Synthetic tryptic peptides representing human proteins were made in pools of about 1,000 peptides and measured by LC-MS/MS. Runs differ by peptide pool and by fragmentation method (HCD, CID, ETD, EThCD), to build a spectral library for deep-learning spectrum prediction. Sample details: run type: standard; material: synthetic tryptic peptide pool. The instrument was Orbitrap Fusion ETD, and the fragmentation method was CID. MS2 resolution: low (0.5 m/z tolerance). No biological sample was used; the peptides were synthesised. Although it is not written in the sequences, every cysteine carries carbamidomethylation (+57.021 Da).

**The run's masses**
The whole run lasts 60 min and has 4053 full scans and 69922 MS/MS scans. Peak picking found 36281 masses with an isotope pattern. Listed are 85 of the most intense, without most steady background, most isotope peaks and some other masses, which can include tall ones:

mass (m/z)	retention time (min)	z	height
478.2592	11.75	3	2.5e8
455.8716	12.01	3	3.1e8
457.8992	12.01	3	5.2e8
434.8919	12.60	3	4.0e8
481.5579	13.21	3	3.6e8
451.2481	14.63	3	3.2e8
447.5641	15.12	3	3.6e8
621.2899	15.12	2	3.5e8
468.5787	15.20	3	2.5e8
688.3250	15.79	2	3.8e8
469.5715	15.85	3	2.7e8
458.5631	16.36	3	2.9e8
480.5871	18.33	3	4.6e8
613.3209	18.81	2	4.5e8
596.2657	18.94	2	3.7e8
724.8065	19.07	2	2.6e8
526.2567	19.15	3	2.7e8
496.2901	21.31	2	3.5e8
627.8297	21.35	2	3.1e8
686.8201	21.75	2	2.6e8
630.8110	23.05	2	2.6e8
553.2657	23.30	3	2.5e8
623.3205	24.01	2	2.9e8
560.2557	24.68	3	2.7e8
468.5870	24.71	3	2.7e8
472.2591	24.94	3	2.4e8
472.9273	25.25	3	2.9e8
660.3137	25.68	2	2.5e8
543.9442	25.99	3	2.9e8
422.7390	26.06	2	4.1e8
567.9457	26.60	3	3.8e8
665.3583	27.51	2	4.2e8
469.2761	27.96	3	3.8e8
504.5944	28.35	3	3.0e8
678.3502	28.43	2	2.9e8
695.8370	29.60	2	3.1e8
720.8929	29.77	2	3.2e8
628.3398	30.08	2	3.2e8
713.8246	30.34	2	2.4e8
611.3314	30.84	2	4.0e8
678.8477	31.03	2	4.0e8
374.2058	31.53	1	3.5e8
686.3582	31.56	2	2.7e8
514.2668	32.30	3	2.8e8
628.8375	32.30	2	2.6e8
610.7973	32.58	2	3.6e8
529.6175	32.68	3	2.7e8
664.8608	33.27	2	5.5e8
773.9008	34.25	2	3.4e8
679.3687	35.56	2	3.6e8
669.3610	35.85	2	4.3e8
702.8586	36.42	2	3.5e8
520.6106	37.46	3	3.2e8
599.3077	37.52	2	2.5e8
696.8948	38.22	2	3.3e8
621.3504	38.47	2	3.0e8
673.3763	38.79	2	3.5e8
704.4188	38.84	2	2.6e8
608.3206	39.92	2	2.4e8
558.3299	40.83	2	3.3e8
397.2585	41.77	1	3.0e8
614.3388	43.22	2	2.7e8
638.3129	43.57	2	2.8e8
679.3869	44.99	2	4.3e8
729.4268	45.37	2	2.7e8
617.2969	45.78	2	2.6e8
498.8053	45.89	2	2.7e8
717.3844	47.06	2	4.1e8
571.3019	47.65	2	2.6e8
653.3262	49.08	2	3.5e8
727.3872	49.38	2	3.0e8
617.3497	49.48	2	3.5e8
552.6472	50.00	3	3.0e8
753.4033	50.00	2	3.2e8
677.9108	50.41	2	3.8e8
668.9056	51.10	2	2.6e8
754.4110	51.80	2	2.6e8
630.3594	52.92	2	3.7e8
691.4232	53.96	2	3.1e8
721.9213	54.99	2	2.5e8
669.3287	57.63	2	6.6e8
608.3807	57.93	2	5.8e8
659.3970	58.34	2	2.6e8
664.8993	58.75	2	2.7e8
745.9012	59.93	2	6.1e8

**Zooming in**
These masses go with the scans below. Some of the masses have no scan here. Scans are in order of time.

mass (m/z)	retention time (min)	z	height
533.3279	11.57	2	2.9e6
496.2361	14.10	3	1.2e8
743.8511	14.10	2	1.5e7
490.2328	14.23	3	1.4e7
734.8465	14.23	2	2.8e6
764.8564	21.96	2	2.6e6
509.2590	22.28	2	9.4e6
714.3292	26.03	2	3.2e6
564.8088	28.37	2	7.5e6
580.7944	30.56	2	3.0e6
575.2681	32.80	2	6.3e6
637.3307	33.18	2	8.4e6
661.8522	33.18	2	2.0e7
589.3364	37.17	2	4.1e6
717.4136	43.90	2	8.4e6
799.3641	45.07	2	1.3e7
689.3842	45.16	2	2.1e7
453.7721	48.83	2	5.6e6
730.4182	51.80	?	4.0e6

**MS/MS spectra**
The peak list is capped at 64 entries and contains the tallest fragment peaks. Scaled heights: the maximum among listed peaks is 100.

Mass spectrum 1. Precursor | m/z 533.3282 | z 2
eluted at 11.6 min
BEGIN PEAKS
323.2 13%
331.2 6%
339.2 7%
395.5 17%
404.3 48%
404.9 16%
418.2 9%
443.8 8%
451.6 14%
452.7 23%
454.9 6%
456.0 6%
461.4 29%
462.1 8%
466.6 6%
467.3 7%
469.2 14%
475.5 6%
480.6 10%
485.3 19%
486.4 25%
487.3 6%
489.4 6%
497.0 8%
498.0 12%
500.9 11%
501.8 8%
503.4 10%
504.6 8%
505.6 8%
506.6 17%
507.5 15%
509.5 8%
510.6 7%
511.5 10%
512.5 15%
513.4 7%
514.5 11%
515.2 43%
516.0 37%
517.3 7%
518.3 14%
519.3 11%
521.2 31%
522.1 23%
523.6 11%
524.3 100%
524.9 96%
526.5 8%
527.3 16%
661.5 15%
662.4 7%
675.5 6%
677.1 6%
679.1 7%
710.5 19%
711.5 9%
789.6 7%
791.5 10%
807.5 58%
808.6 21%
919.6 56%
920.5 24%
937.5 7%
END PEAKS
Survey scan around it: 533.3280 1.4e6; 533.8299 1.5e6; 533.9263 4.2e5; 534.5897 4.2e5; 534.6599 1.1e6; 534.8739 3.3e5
Sequences that fit:
  GSNPPKPLKK | 99%
Marked peaks:
ion	m/z
precursor-H2O++	524.3
y7	807.5
b9	919.6
y7++	404.3
y8++	461.4
b9 13C	920.5
y7 13C	808.6
y6	710.5
y4	485.3
b8	791.5
y6 13C	711.5
y7-H2O	789.6
y4-H2O	467.3
b4-NH3	339.2

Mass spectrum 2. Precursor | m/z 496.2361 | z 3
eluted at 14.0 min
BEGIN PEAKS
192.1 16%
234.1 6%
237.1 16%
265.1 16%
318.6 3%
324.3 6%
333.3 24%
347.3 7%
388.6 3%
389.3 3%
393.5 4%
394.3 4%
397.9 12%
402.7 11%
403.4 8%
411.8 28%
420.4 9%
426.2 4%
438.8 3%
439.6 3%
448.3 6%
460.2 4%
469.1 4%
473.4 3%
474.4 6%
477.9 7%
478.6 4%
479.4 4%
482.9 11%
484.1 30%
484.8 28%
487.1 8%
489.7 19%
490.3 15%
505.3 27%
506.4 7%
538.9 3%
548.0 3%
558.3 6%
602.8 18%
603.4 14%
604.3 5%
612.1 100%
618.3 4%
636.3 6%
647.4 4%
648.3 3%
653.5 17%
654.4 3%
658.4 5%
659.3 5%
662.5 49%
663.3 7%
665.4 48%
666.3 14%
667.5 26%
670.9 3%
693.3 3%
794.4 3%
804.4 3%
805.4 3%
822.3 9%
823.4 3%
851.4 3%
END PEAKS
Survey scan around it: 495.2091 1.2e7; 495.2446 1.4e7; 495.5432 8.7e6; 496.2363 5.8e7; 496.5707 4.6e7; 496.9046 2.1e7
Sequences that fit:
  YTKQDGECGTLSK | 99%
Marked peaks:
ion	m/z
y11++	612.1
y12++	662.5
y6	665.4
y9++	484.1
b7++	411.8
y5	505.3
y6++	333.3
y12-H2O++	653.5
b2	265.1
a2	237.1
precursor-H2O+++	490.3
y6 13C	666.3
y7++	397.9
b8-H2O++	482.9
b7	822.3
y5 13C	506.4
y2	234.1
y4	448.3
b5	636.3
y8++	426.2
b7 13C	823.4
y8	851.4
b6	693.3
b12++	670.9
y10++	548.0
y7	794.4

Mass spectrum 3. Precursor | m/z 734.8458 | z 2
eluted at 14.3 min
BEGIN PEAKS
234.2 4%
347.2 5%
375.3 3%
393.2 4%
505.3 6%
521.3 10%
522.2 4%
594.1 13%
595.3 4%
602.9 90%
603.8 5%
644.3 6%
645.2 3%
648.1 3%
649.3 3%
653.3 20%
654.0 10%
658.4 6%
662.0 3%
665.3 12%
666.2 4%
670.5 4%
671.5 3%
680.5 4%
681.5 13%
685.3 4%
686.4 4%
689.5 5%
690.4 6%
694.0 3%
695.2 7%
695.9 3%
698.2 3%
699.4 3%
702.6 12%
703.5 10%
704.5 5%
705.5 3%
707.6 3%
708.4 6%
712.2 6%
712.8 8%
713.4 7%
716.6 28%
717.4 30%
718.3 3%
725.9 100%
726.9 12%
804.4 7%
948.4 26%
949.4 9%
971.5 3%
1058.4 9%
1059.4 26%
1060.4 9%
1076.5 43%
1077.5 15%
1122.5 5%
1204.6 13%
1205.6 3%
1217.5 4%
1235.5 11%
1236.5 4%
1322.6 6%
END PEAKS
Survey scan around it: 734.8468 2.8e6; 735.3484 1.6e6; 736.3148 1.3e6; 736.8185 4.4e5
Against scan 2, this peptide measures about 18.01 Da lighter. Shared peaks include scan 2's y2, y5 and y6. Shifted by that mass, divided by the ion's charge: scan 2's b7 to 804.4, y11++ to 602.9, y12++ to 653.3.
Sequences that fit:
  YTKQD[Dehydrated]GECGTLSK | 65%
  YTKQDGE[Dehydrated]CGTLSK | 25%
The fragments leave the site open.
Marked peaks (first sequence):
ion	m/z
precursor-H2O++	725.9
y11++	602.9
y10	1076.5
y9	948.4
y10-NH3	1059.4
y12++	653.3
y10 13C	1077.5
y11	1204.6
y6	665.3
b11	1235.5
b4	521.3
y10-H2O	1058.4
y9 13C	949.4
y10-NH3 13C	1060.4
b7	804.4
y5	505.3
b12	1322.6
b6-NH3	658.4
y3	347.2
b10	1122.5
y2	234.2
b11-H2O	1217.5
b3	393.2
y6 13C	666.2
b11 13C	1236.5
b4 13C	522.2
y11 13C	1205.6
b3-H2O	375.3

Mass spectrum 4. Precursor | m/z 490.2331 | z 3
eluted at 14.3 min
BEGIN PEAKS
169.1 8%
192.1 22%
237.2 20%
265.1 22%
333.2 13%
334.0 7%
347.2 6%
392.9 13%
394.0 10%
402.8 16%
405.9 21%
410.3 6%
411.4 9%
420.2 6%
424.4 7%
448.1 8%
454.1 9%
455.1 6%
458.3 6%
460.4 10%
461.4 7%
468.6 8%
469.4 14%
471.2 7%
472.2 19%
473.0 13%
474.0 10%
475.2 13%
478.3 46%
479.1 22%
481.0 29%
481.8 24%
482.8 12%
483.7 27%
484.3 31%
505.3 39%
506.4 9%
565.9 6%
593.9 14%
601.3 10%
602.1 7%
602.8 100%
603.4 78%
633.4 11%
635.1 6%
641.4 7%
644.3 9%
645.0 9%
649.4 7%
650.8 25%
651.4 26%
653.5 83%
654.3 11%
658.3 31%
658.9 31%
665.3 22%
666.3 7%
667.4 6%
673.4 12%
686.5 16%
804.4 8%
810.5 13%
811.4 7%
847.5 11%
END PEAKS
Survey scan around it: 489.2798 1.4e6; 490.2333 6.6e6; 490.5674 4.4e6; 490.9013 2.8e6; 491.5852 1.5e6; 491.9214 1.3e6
Compared with scan 2, the neutral mass is about 18.01 Da lighter. Shared peaks include scan 2's b2, y4, y5, y6 and y6++. Shifted by that mass, divided by the ion's charge: that scan's b7 to 804.4, b7++ to 402.8, y11++ to 602.8, y12++ to 653.5.
Sequences that fit:
  YTKQD[Dehydrated]GECGTLSK | 75%
  YTKQDGE[Dehydrated]CGTLSK | 10%
The fragments leave the site open.
Marked peaks (first sequence):
ion	m/z
y11++	602.8
y12++	653.5
y5	505.3
precursor-H2O+++	484.3
y6	665.3
b2	265.1
a2	237.2
b7++	402.8
y6++	333.2
b5-NH3	601.3
y5 13C	506.4
b7	804.4
y4	448.1
y6 13C	666.3
y3	347.2

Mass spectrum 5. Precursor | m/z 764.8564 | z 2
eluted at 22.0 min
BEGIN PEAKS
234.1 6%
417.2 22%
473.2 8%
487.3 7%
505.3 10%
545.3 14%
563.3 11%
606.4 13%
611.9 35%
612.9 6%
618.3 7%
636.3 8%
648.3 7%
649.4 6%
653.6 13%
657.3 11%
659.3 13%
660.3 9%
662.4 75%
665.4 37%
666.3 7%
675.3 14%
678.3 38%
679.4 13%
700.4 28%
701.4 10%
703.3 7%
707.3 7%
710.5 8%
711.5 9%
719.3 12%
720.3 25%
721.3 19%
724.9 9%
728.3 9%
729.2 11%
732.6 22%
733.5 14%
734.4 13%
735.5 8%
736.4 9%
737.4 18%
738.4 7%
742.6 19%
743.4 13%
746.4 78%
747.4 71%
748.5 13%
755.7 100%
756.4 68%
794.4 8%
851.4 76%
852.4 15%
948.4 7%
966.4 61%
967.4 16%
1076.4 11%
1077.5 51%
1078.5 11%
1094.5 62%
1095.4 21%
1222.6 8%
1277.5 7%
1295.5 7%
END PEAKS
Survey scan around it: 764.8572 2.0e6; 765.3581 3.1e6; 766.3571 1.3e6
Relative to scan 2, the neutral mass is about 42.01 Da heavier. Shared peaks include scan 2's y2, y5, y6, y7, y8, y11++ and y12++. Shifted by that mass: scan 2's b5 to 678.3.
Sequences that fit:
  [Acetyl]-YTKQDGECGTLSK | 90%
Marked peaks:
ion	m/z
precursor-H2O++	755.7
y8	851.4
y12++	662.4
y10	1094.5
y9	966.4
y10-NH3	1077.5
b5	678.3
y6	665.4
y11++	611.9
b3-H2O	417.2
y10 13C	1095.4
y9 13C	967.4
y8 13C	852.4
b4-H2O	545.3
b5 13C	679.4
y10-NH3 13C	1078.5
b4	563.3
y5	505.3
y7	794.4
y11	1222.6
y6 13C	666.3
b11	1295.5
a6	707.3
b11-H2O	1277.5
y5-H2O	487.3
y9-H2O	948.4
y2	234.1

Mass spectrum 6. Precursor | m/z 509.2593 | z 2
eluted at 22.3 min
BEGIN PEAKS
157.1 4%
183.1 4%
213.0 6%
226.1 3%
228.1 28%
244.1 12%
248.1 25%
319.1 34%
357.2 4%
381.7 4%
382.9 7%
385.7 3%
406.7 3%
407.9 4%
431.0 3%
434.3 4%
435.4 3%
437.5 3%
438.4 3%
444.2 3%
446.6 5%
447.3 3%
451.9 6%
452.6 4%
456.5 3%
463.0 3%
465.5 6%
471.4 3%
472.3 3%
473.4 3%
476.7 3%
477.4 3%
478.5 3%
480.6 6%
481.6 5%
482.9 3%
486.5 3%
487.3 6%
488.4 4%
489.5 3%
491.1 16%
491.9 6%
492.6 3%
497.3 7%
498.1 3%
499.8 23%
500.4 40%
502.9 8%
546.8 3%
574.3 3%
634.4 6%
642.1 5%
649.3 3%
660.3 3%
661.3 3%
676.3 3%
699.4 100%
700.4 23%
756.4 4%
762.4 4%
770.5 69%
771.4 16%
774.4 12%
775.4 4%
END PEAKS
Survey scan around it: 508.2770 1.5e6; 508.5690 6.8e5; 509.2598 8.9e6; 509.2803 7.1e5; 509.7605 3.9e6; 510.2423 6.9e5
Sequences that fit:
  SCAPSASIPK | 99%
Marked peaks:
ion	m/z
y7	699.4
y8	770.5
precursor-H2O++	500.4
b3	319.1
b2	248.1
y7 13C	700.4
y8 13C	771.4
y2	244.1
b8	774.4
y5-H2O	497.3
b8 13C	775.4
y3	357.2
b8-H2O	756.4
y4	444.2
y2-H2O	226.1

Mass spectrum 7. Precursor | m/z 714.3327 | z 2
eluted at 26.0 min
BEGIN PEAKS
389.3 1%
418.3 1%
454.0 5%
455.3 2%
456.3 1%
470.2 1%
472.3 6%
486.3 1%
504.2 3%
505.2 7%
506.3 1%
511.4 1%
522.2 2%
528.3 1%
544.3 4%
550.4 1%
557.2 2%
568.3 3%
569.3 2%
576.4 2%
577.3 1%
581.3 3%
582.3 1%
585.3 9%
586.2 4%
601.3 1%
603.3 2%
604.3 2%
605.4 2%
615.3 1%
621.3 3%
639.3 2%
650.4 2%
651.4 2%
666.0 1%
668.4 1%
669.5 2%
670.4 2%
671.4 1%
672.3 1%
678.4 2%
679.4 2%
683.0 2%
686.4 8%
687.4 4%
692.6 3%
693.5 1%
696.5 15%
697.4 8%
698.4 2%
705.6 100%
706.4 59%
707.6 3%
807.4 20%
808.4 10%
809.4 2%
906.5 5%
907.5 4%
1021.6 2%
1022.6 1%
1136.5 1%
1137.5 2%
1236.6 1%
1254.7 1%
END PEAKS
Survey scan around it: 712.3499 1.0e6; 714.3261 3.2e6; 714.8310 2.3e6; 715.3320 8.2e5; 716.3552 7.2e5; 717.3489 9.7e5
Sequences that fit:
  QYDDVPEYKDR | 99%
Marked peaks:
ion	m/z
precursor-H2O++	705.6
y6	807.4
y6 13C	808.4
b4-NH3	505.2
y7++	454.0
y7	906.5
y7 13C	907.5
b5	621.3
y4	581.3
b4-H2O	504.2
b5-H2O	603.3
b4-NH3 13C	506.3
y4 13C	582.3

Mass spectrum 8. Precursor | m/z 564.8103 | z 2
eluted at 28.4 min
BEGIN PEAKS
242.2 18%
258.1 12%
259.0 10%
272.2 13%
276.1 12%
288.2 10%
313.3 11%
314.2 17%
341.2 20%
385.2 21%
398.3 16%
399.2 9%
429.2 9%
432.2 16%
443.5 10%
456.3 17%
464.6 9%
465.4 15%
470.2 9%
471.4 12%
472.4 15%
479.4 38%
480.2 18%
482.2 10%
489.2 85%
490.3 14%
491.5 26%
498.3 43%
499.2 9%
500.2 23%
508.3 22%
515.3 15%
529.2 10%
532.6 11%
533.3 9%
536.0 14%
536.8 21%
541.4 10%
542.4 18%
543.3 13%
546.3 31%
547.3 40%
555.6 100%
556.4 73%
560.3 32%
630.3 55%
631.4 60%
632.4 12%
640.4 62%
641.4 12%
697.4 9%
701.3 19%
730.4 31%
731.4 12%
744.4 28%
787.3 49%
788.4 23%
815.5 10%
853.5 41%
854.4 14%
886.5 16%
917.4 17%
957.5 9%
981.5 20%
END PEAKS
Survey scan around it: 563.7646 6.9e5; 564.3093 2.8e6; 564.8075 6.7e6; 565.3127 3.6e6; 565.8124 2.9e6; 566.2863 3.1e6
Sequences that fit:
  AELALAAGRQE | 99%
Marked peaks:
ion	m/z
precursor-H2O++	555.6
y4	489.2
b7	640.4
y6	631.4
b5	498.3
b9	853.5
y5	560.3
y7	744.4
b4	385.2
b10	981.5
b3	314.2
y3	432.2
b9 13C	854.4
y4 13C	490.3
b7 13C	641.4
y2-H2O	258.1
y2	276.1
y6 13C	632.4
y8	815.5
b8	697.4
b5 13C	499.2

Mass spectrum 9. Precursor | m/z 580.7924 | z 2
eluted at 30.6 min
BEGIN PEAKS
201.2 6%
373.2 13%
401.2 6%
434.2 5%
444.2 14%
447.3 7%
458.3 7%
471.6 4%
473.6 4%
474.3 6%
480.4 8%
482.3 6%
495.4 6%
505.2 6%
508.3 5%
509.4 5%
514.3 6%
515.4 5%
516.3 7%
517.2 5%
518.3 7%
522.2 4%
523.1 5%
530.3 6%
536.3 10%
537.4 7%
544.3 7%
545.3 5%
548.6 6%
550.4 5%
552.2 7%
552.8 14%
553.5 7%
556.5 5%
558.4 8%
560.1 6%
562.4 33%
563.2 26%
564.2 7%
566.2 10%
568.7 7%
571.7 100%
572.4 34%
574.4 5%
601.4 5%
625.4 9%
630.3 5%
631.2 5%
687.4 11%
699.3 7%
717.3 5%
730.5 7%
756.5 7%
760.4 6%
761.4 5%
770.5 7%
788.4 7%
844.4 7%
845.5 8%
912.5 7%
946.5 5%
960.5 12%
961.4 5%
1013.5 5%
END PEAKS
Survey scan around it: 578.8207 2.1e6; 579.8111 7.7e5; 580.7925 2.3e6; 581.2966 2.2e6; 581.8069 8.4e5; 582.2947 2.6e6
Sequences that fit:
  SIDGTGWAPTR | 99%
Marked peaks:
ion	m/z
precursor-H2O++	571.7
y4	444.2
b4 or y3	373.2
y9	960.5
y6	687.4
y8	845.5
b7-H2O	699.3
b2	201.2
a8	760.4
b5	474.3
b7	717.3
y9 13C	961.4
y5	630.3

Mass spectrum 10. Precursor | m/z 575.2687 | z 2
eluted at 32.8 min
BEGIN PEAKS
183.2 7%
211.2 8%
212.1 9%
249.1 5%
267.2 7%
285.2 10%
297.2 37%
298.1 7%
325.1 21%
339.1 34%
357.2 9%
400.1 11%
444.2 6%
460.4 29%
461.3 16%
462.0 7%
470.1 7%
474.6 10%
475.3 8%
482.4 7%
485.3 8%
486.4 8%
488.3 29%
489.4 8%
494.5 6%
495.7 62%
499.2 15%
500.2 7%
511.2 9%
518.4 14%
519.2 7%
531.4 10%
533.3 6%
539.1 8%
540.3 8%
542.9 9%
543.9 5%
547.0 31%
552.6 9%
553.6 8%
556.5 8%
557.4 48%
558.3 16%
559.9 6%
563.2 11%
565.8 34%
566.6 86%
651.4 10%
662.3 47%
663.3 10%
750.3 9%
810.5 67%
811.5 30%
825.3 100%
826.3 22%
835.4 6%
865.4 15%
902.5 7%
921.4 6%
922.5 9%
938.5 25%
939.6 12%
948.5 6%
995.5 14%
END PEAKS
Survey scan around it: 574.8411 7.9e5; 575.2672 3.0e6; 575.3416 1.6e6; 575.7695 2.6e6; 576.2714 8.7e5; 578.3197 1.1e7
Sequences that fit:
  GPGLYYVDEH | 99%
Marked peaks:
ion	m/z
y6	825.3
precursor-H2O++	566.6
y5	662.3
y9++	547.0
b5	488.3
y7	938.5
y6 13C	826.3
b4	325.1
b8	865.4
y4	499.2
y8	995.5
y7 13C	939.6
y3	400.1
y5 13C	663.3
y2	285.2
b6	651.4
b3	212.1
b7	750.3
b5 13C	489.4
y2-H2O	267.2
y4 13C	500.2

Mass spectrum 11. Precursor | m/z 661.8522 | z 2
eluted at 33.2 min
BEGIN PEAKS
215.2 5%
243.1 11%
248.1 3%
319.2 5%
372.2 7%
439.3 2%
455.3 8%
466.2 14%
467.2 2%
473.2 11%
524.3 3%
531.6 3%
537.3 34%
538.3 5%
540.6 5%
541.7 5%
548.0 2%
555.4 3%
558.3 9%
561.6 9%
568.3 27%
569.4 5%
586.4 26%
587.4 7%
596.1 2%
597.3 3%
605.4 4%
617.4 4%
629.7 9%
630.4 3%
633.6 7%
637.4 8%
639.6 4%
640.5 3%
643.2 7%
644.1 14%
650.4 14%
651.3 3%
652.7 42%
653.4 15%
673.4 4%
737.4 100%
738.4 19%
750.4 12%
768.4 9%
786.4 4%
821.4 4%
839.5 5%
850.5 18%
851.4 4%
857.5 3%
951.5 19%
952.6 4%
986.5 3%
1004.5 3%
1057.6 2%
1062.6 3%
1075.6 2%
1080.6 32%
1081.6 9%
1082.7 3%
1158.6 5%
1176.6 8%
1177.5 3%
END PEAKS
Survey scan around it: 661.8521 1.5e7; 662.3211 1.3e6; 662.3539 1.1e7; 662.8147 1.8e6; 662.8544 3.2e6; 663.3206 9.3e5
Sequences that fit:
  IEETISIAM[Oxidation]ATK | 99%
Marked peaks:
ion	m/z
y7	737.4
precursor-H2O++	652.7
y5	537.3
y10	1080.6
b5-H2O	568.3
b5	586.4
y7 13C	738.4
y9	951.5
y8	850.5
y4	466.2
y6	650.4
b2	243.1
b4	473.2
y10 13C	1081.6
a5	558.3
b7-H2O	768.4
b4-H2O	455.3
b11	1176.6
b3	372.2
b5 13C	587.4
y5 13C	538.3
b11-H2O	1158.6
a2	215.2
b5-H2O 13C	569.4
b8-H2O	839.5
y3	319.2
b7	786.4
y8 13C	851.4
y11++	605.4
b6	673.4
y9 13C	952.6
y6 13C	651.3
b11 13C	1177.5
b8	857.5
y10-H2O	1062.6
b9-H2O	986.5
b9	1004.5
y2	248.1
y4 13C	467.2
b10	1075.6
b10-H2O	1057.6

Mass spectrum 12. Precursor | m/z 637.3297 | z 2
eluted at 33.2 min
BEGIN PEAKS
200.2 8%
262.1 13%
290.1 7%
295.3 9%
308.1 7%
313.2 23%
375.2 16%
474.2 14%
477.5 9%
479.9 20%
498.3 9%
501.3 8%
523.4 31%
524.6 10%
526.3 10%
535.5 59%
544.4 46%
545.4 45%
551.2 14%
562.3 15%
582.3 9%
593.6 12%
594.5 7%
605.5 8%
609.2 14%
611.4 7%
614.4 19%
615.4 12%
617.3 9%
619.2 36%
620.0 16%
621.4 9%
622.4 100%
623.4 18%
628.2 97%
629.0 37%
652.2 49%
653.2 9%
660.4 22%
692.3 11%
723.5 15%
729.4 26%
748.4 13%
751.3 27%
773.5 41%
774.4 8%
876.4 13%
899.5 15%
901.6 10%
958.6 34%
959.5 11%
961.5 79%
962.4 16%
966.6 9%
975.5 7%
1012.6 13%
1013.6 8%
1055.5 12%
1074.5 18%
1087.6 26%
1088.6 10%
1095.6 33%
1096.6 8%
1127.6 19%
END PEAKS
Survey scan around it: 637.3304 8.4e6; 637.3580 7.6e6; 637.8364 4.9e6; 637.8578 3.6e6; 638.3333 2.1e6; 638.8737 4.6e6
Sequences that fit:
  AKIPLVTNEEC | 99%
Marked peaks:
ion	m/z
b6	622.4
precursor-H2O++	628.2
y8	961.5
y5	652.2
b10	1095.6
b5	523.4
y6	751.3
b3	313.2
y9	1074.5
b6 13C	623.4
y8 13C	962.4
b7	723.5
y4	551.2
b5 13C	524.6
b9	966.6
b3-H2O	295.3
y5 13C	653.2
b10 13C	1096.6
b6-NH3	605.5
b2	200.2
y2-H2O	290.1
y2	308.1

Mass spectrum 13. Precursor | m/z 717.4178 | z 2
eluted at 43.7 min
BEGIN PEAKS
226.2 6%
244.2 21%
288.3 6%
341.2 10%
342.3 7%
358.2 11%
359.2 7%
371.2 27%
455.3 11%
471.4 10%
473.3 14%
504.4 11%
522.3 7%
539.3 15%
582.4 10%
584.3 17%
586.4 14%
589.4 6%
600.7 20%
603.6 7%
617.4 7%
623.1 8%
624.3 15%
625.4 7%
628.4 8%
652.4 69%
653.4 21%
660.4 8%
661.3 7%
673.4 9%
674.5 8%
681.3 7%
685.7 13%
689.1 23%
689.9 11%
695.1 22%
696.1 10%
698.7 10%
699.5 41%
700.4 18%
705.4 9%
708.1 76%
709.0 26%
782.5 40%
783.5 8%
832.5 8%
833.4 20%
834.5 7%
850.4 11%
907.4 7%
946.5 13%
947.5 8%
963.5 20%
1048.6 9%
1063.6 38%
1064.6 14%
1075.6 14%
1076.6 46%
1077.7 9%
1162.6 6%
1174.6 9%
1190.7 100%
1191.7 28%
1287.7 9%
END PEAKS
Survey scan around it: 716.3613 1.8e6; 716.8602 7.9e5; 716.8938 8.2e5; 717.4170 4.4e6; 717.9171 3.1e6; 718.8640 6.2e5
Sequences that fit:
  [Acetyl]-GRDPALPTLLNPK | 75%
Marked peaks:
ion	m/z
b11	1190.7
precursor-H2O++	708.1
b6	652.4
b10	1076.6
y7	782.5
y10	1063.6
b11 13C	1191.7
b3	371.2
y2	244.2
b6 13C	653.4
b8-NH3	833.4
b9	963.5
y5	584.3
b5	539.3
y10 13C	1064.6
b9-NH3	946.5
y3	358.2
b8	850.4
y3-NH3	341.2
y4	471.4
b12	1287.7
a10	1048.6
b10 13C	1077.7
b9-NH3 13C	947.5
b8-H2O	832.5
y7 13C	783.5
b8-NH3 13C	834.5
b5-NH3	522.3
a11	1162.6
y2-H2O	226.2

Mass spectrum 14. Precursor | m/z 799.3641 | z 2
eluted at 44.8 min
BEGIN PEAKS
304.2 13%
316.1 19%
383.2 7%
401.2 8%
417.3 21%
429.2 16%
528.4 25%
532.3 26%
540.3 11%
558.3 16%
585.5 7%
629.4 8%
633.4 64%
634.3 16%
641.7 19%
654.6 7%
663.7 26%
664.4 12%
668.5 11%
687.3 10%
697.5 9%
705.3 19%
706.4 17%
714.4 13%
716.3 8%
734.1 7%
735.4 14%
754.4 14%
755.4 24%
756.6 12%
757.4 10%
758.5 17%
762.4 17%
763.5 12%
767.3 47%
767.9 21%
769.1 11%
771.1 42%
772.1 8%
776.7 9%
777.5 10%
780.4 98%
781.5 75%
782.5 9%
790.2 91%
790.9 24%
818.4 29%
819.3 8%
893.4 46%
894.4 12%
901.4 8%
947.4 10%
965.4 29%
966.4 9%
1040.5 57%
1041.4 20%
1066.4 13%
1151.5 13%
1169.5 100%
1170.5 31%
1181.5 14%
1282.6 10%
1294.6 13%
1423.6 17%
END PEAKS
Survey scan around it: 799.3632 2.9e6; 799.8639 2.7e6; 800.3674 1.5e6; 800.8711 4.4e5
Sequences that fit:
  ADEIEM[Oxidation]IM[Oxidation]TDLER | 99%
Marked peaks:
ion	m/z
y9	1169.5
y6	780.4
precursor-H2O++	790.2
y5	633.4
y8	1040.5
y7	893.4
y9 13C	1170.5
b7	818.4
b8	965.4
y4	532.3
y3	417.3
y8 13C	1041.4
b6	705.3
b3	316.1
b12	1423.6
b4	429.2
b5	558.3
y5 13C	634.3
b10	1181.5
y2	304.2
y9-H2O	1151.5
b9	1066.4
b11	1294.6
y7 13C	894.4
b5-H2O	540.3
b6-H2O	687.3
y10	1282.6
b8-H2O	947.4
b8 13C	966.4
b7 13C	819.3
a4	401.2
y9++	585.5

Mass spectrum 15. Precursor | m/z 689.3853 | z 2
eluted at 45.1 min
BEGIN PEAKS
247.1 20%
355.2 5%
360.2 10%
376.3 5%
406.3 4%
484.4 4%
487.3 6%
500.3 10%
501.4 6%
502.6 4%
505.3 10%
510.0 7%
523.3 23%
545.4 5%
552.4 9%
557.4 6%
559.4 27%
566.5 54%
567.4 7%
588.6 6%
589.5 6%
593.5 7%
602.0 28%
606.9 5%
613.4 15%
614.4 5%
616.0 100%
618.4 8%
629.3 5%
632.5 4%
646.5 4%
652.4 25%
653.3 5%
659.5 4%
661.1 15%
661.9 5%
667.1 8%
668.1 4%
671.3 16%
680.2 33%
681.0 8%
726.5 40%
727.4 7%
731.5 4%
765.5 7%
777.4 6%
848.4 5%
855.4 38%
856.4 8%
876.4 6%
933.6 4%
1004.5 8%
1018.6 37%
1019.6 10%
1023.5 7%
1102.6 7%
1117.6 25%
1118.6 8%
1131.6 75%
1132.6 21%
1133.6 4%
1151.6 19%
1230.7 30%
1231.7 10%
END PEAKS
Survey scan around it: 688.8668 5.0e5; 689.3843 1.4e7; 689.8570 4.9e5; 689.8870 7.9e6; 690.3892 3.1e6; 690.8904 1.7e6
Sequences that fit:
  IIKEEIEYLVE | 99%
Marked peaks:
ion	m/z
b10++	616.0
b9	1131.6
b9++	566.5
b6	726.5
b7	855.4
b8	1018.6
precursor-H2O++	680.2
b10	1230.7
y5	652.4
y4	523.3
b9 13C	1132.6
y2	247.1
y9	1151.6
b5	613.4
y4-H2O	505.3
b10 13C	1231.7
y3	360.2
b8 13C	1019.6
b7 13C	856.4
y8	1023.5
y6	765.5
b6 13C	727.4
y7-H2O	876.4
b5 13C	614.4
y5 13C	653.3
b3	355.2
b4	484.4

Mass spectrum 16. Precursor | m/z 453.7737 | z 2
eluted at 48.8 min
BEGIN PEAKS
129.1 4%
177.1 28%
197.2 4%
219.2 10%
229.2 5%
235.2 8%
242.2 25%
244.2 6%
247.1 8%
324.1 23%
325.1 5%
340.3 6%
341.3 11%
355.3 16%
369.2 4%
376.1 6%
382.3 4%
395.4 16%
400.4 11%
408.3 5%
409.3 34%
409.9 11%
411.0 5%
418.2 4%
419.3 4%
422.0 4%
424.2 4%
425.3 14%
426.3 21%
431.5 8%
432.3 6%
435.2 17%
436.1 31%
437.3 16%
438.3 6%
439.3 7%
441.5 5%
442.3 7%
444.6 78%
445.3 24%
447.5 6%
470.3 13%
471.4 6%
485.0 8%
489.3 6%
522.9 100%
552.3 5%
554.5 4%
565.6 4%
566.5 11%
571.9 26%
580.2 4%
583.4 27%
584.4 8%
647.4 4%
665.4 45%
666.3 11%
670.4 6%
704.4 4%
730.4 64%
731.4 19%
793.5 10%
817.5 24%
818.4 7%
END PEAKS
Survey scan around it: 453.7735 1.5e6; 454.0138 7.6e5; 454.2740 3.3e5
Sequences that fit:
  IKLDLFSA | 99%
Marked peaks:
ion	m/z
precursor-H2O++	444.6
b6	730.4
y6	665.4
b7++	409.3
y2	177.1
b5	583.4
b2	242.2
b7	817.5
y3	324.1
b6 13C	731.4
b3	355.3
y4	437.3
b4	470.3
y6 13C	666.3
y7	793.5
b5 13C	584.4
a4	442.3
b7 13C	818.4
y4 13C	438.3
y5	552.3
y4-H2O	419.3
y6-H2O	647.4

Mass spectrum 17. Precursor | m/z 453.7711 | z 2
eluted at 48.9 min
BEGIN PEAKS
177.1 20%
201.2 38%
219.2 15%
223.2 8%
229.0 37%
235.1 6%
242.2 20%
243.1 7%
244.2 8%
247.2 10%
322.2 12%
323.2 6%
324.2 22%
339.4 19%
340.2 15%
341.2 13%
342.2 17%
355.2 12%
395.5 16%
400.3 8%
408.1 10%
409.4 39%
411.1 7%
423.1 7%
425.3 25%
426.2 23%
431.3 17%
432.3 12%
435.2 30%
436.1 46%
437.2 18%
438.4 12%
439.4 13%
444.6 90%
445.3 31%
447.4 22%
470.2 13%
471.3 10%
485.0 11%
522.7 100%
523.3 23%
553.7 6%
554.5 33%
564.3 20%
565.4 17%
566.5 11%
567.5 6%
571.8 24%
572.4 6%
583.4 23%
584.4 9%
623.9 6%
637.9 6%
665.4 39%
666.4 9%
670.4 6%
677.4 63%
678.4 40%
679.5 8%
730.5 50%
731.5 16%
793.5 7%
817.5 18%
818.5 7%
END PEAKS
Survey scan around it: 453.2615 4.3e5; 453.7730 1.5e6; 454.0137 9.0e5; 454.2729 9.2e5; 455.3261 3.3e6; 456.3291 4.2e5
Same precursor as scan 16 and at about the same time. The peaks in common include scan 16's b5, b6, b7, b7++, y2, y3, y6 and y7.
Sequences that fit:
  IKLDLFSA | 99%
Marked peaks:
ion	m/z
precursor-H2O++	444.6
b6	730.5
b7++	409.4
y6	665.4
b5	583.4
y3	324.2
b2	242.2
y2	177.1
b7	817.5
b6 13C	731.5
b4	470.2
b3	355.2
b5 13C	584.4
y6 13C	666.4
y7	793.5
b7 13C	818.5

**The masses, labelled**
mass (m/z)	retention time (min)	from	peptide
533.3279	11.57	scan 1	GSNPPKPLKK
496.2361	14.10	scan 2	YTKQDGECGTLSK
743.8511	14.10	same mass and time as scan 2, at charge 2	YTKQDGECGTLSK
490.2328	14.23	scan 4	YTKQD[Dehydrated]GECGTLSK (site uncertain)
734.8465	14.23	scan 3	YTKQD[Dehydrated]GECGTLSK (site uncertain)
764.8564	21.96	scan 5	[Acetyl]-YTKQDGECGTLSK
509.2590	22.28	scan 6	SCAPSASIPK
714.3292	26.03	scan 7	QYDDVPEYKDR
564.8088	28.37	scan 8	AELALAAGRQE
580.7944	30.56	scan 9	SIDGTGWAPTR
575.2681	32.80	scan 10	GPGLYYVDEH
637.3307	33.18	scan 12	AKIPLVTNEEC
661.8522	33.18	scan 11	IEETISIAM[Oxidation]ATK
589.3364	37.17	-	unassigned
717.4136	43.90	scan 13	[Acetyl]-GRDPALPTLLNPK (uncertain)
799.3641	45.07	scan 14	ADEIEM[Oxidation]IM[Oxidation]TDLER
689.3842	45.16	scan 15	IIKEEIEYLVE
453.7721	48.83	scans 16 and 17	IKLDLFSA
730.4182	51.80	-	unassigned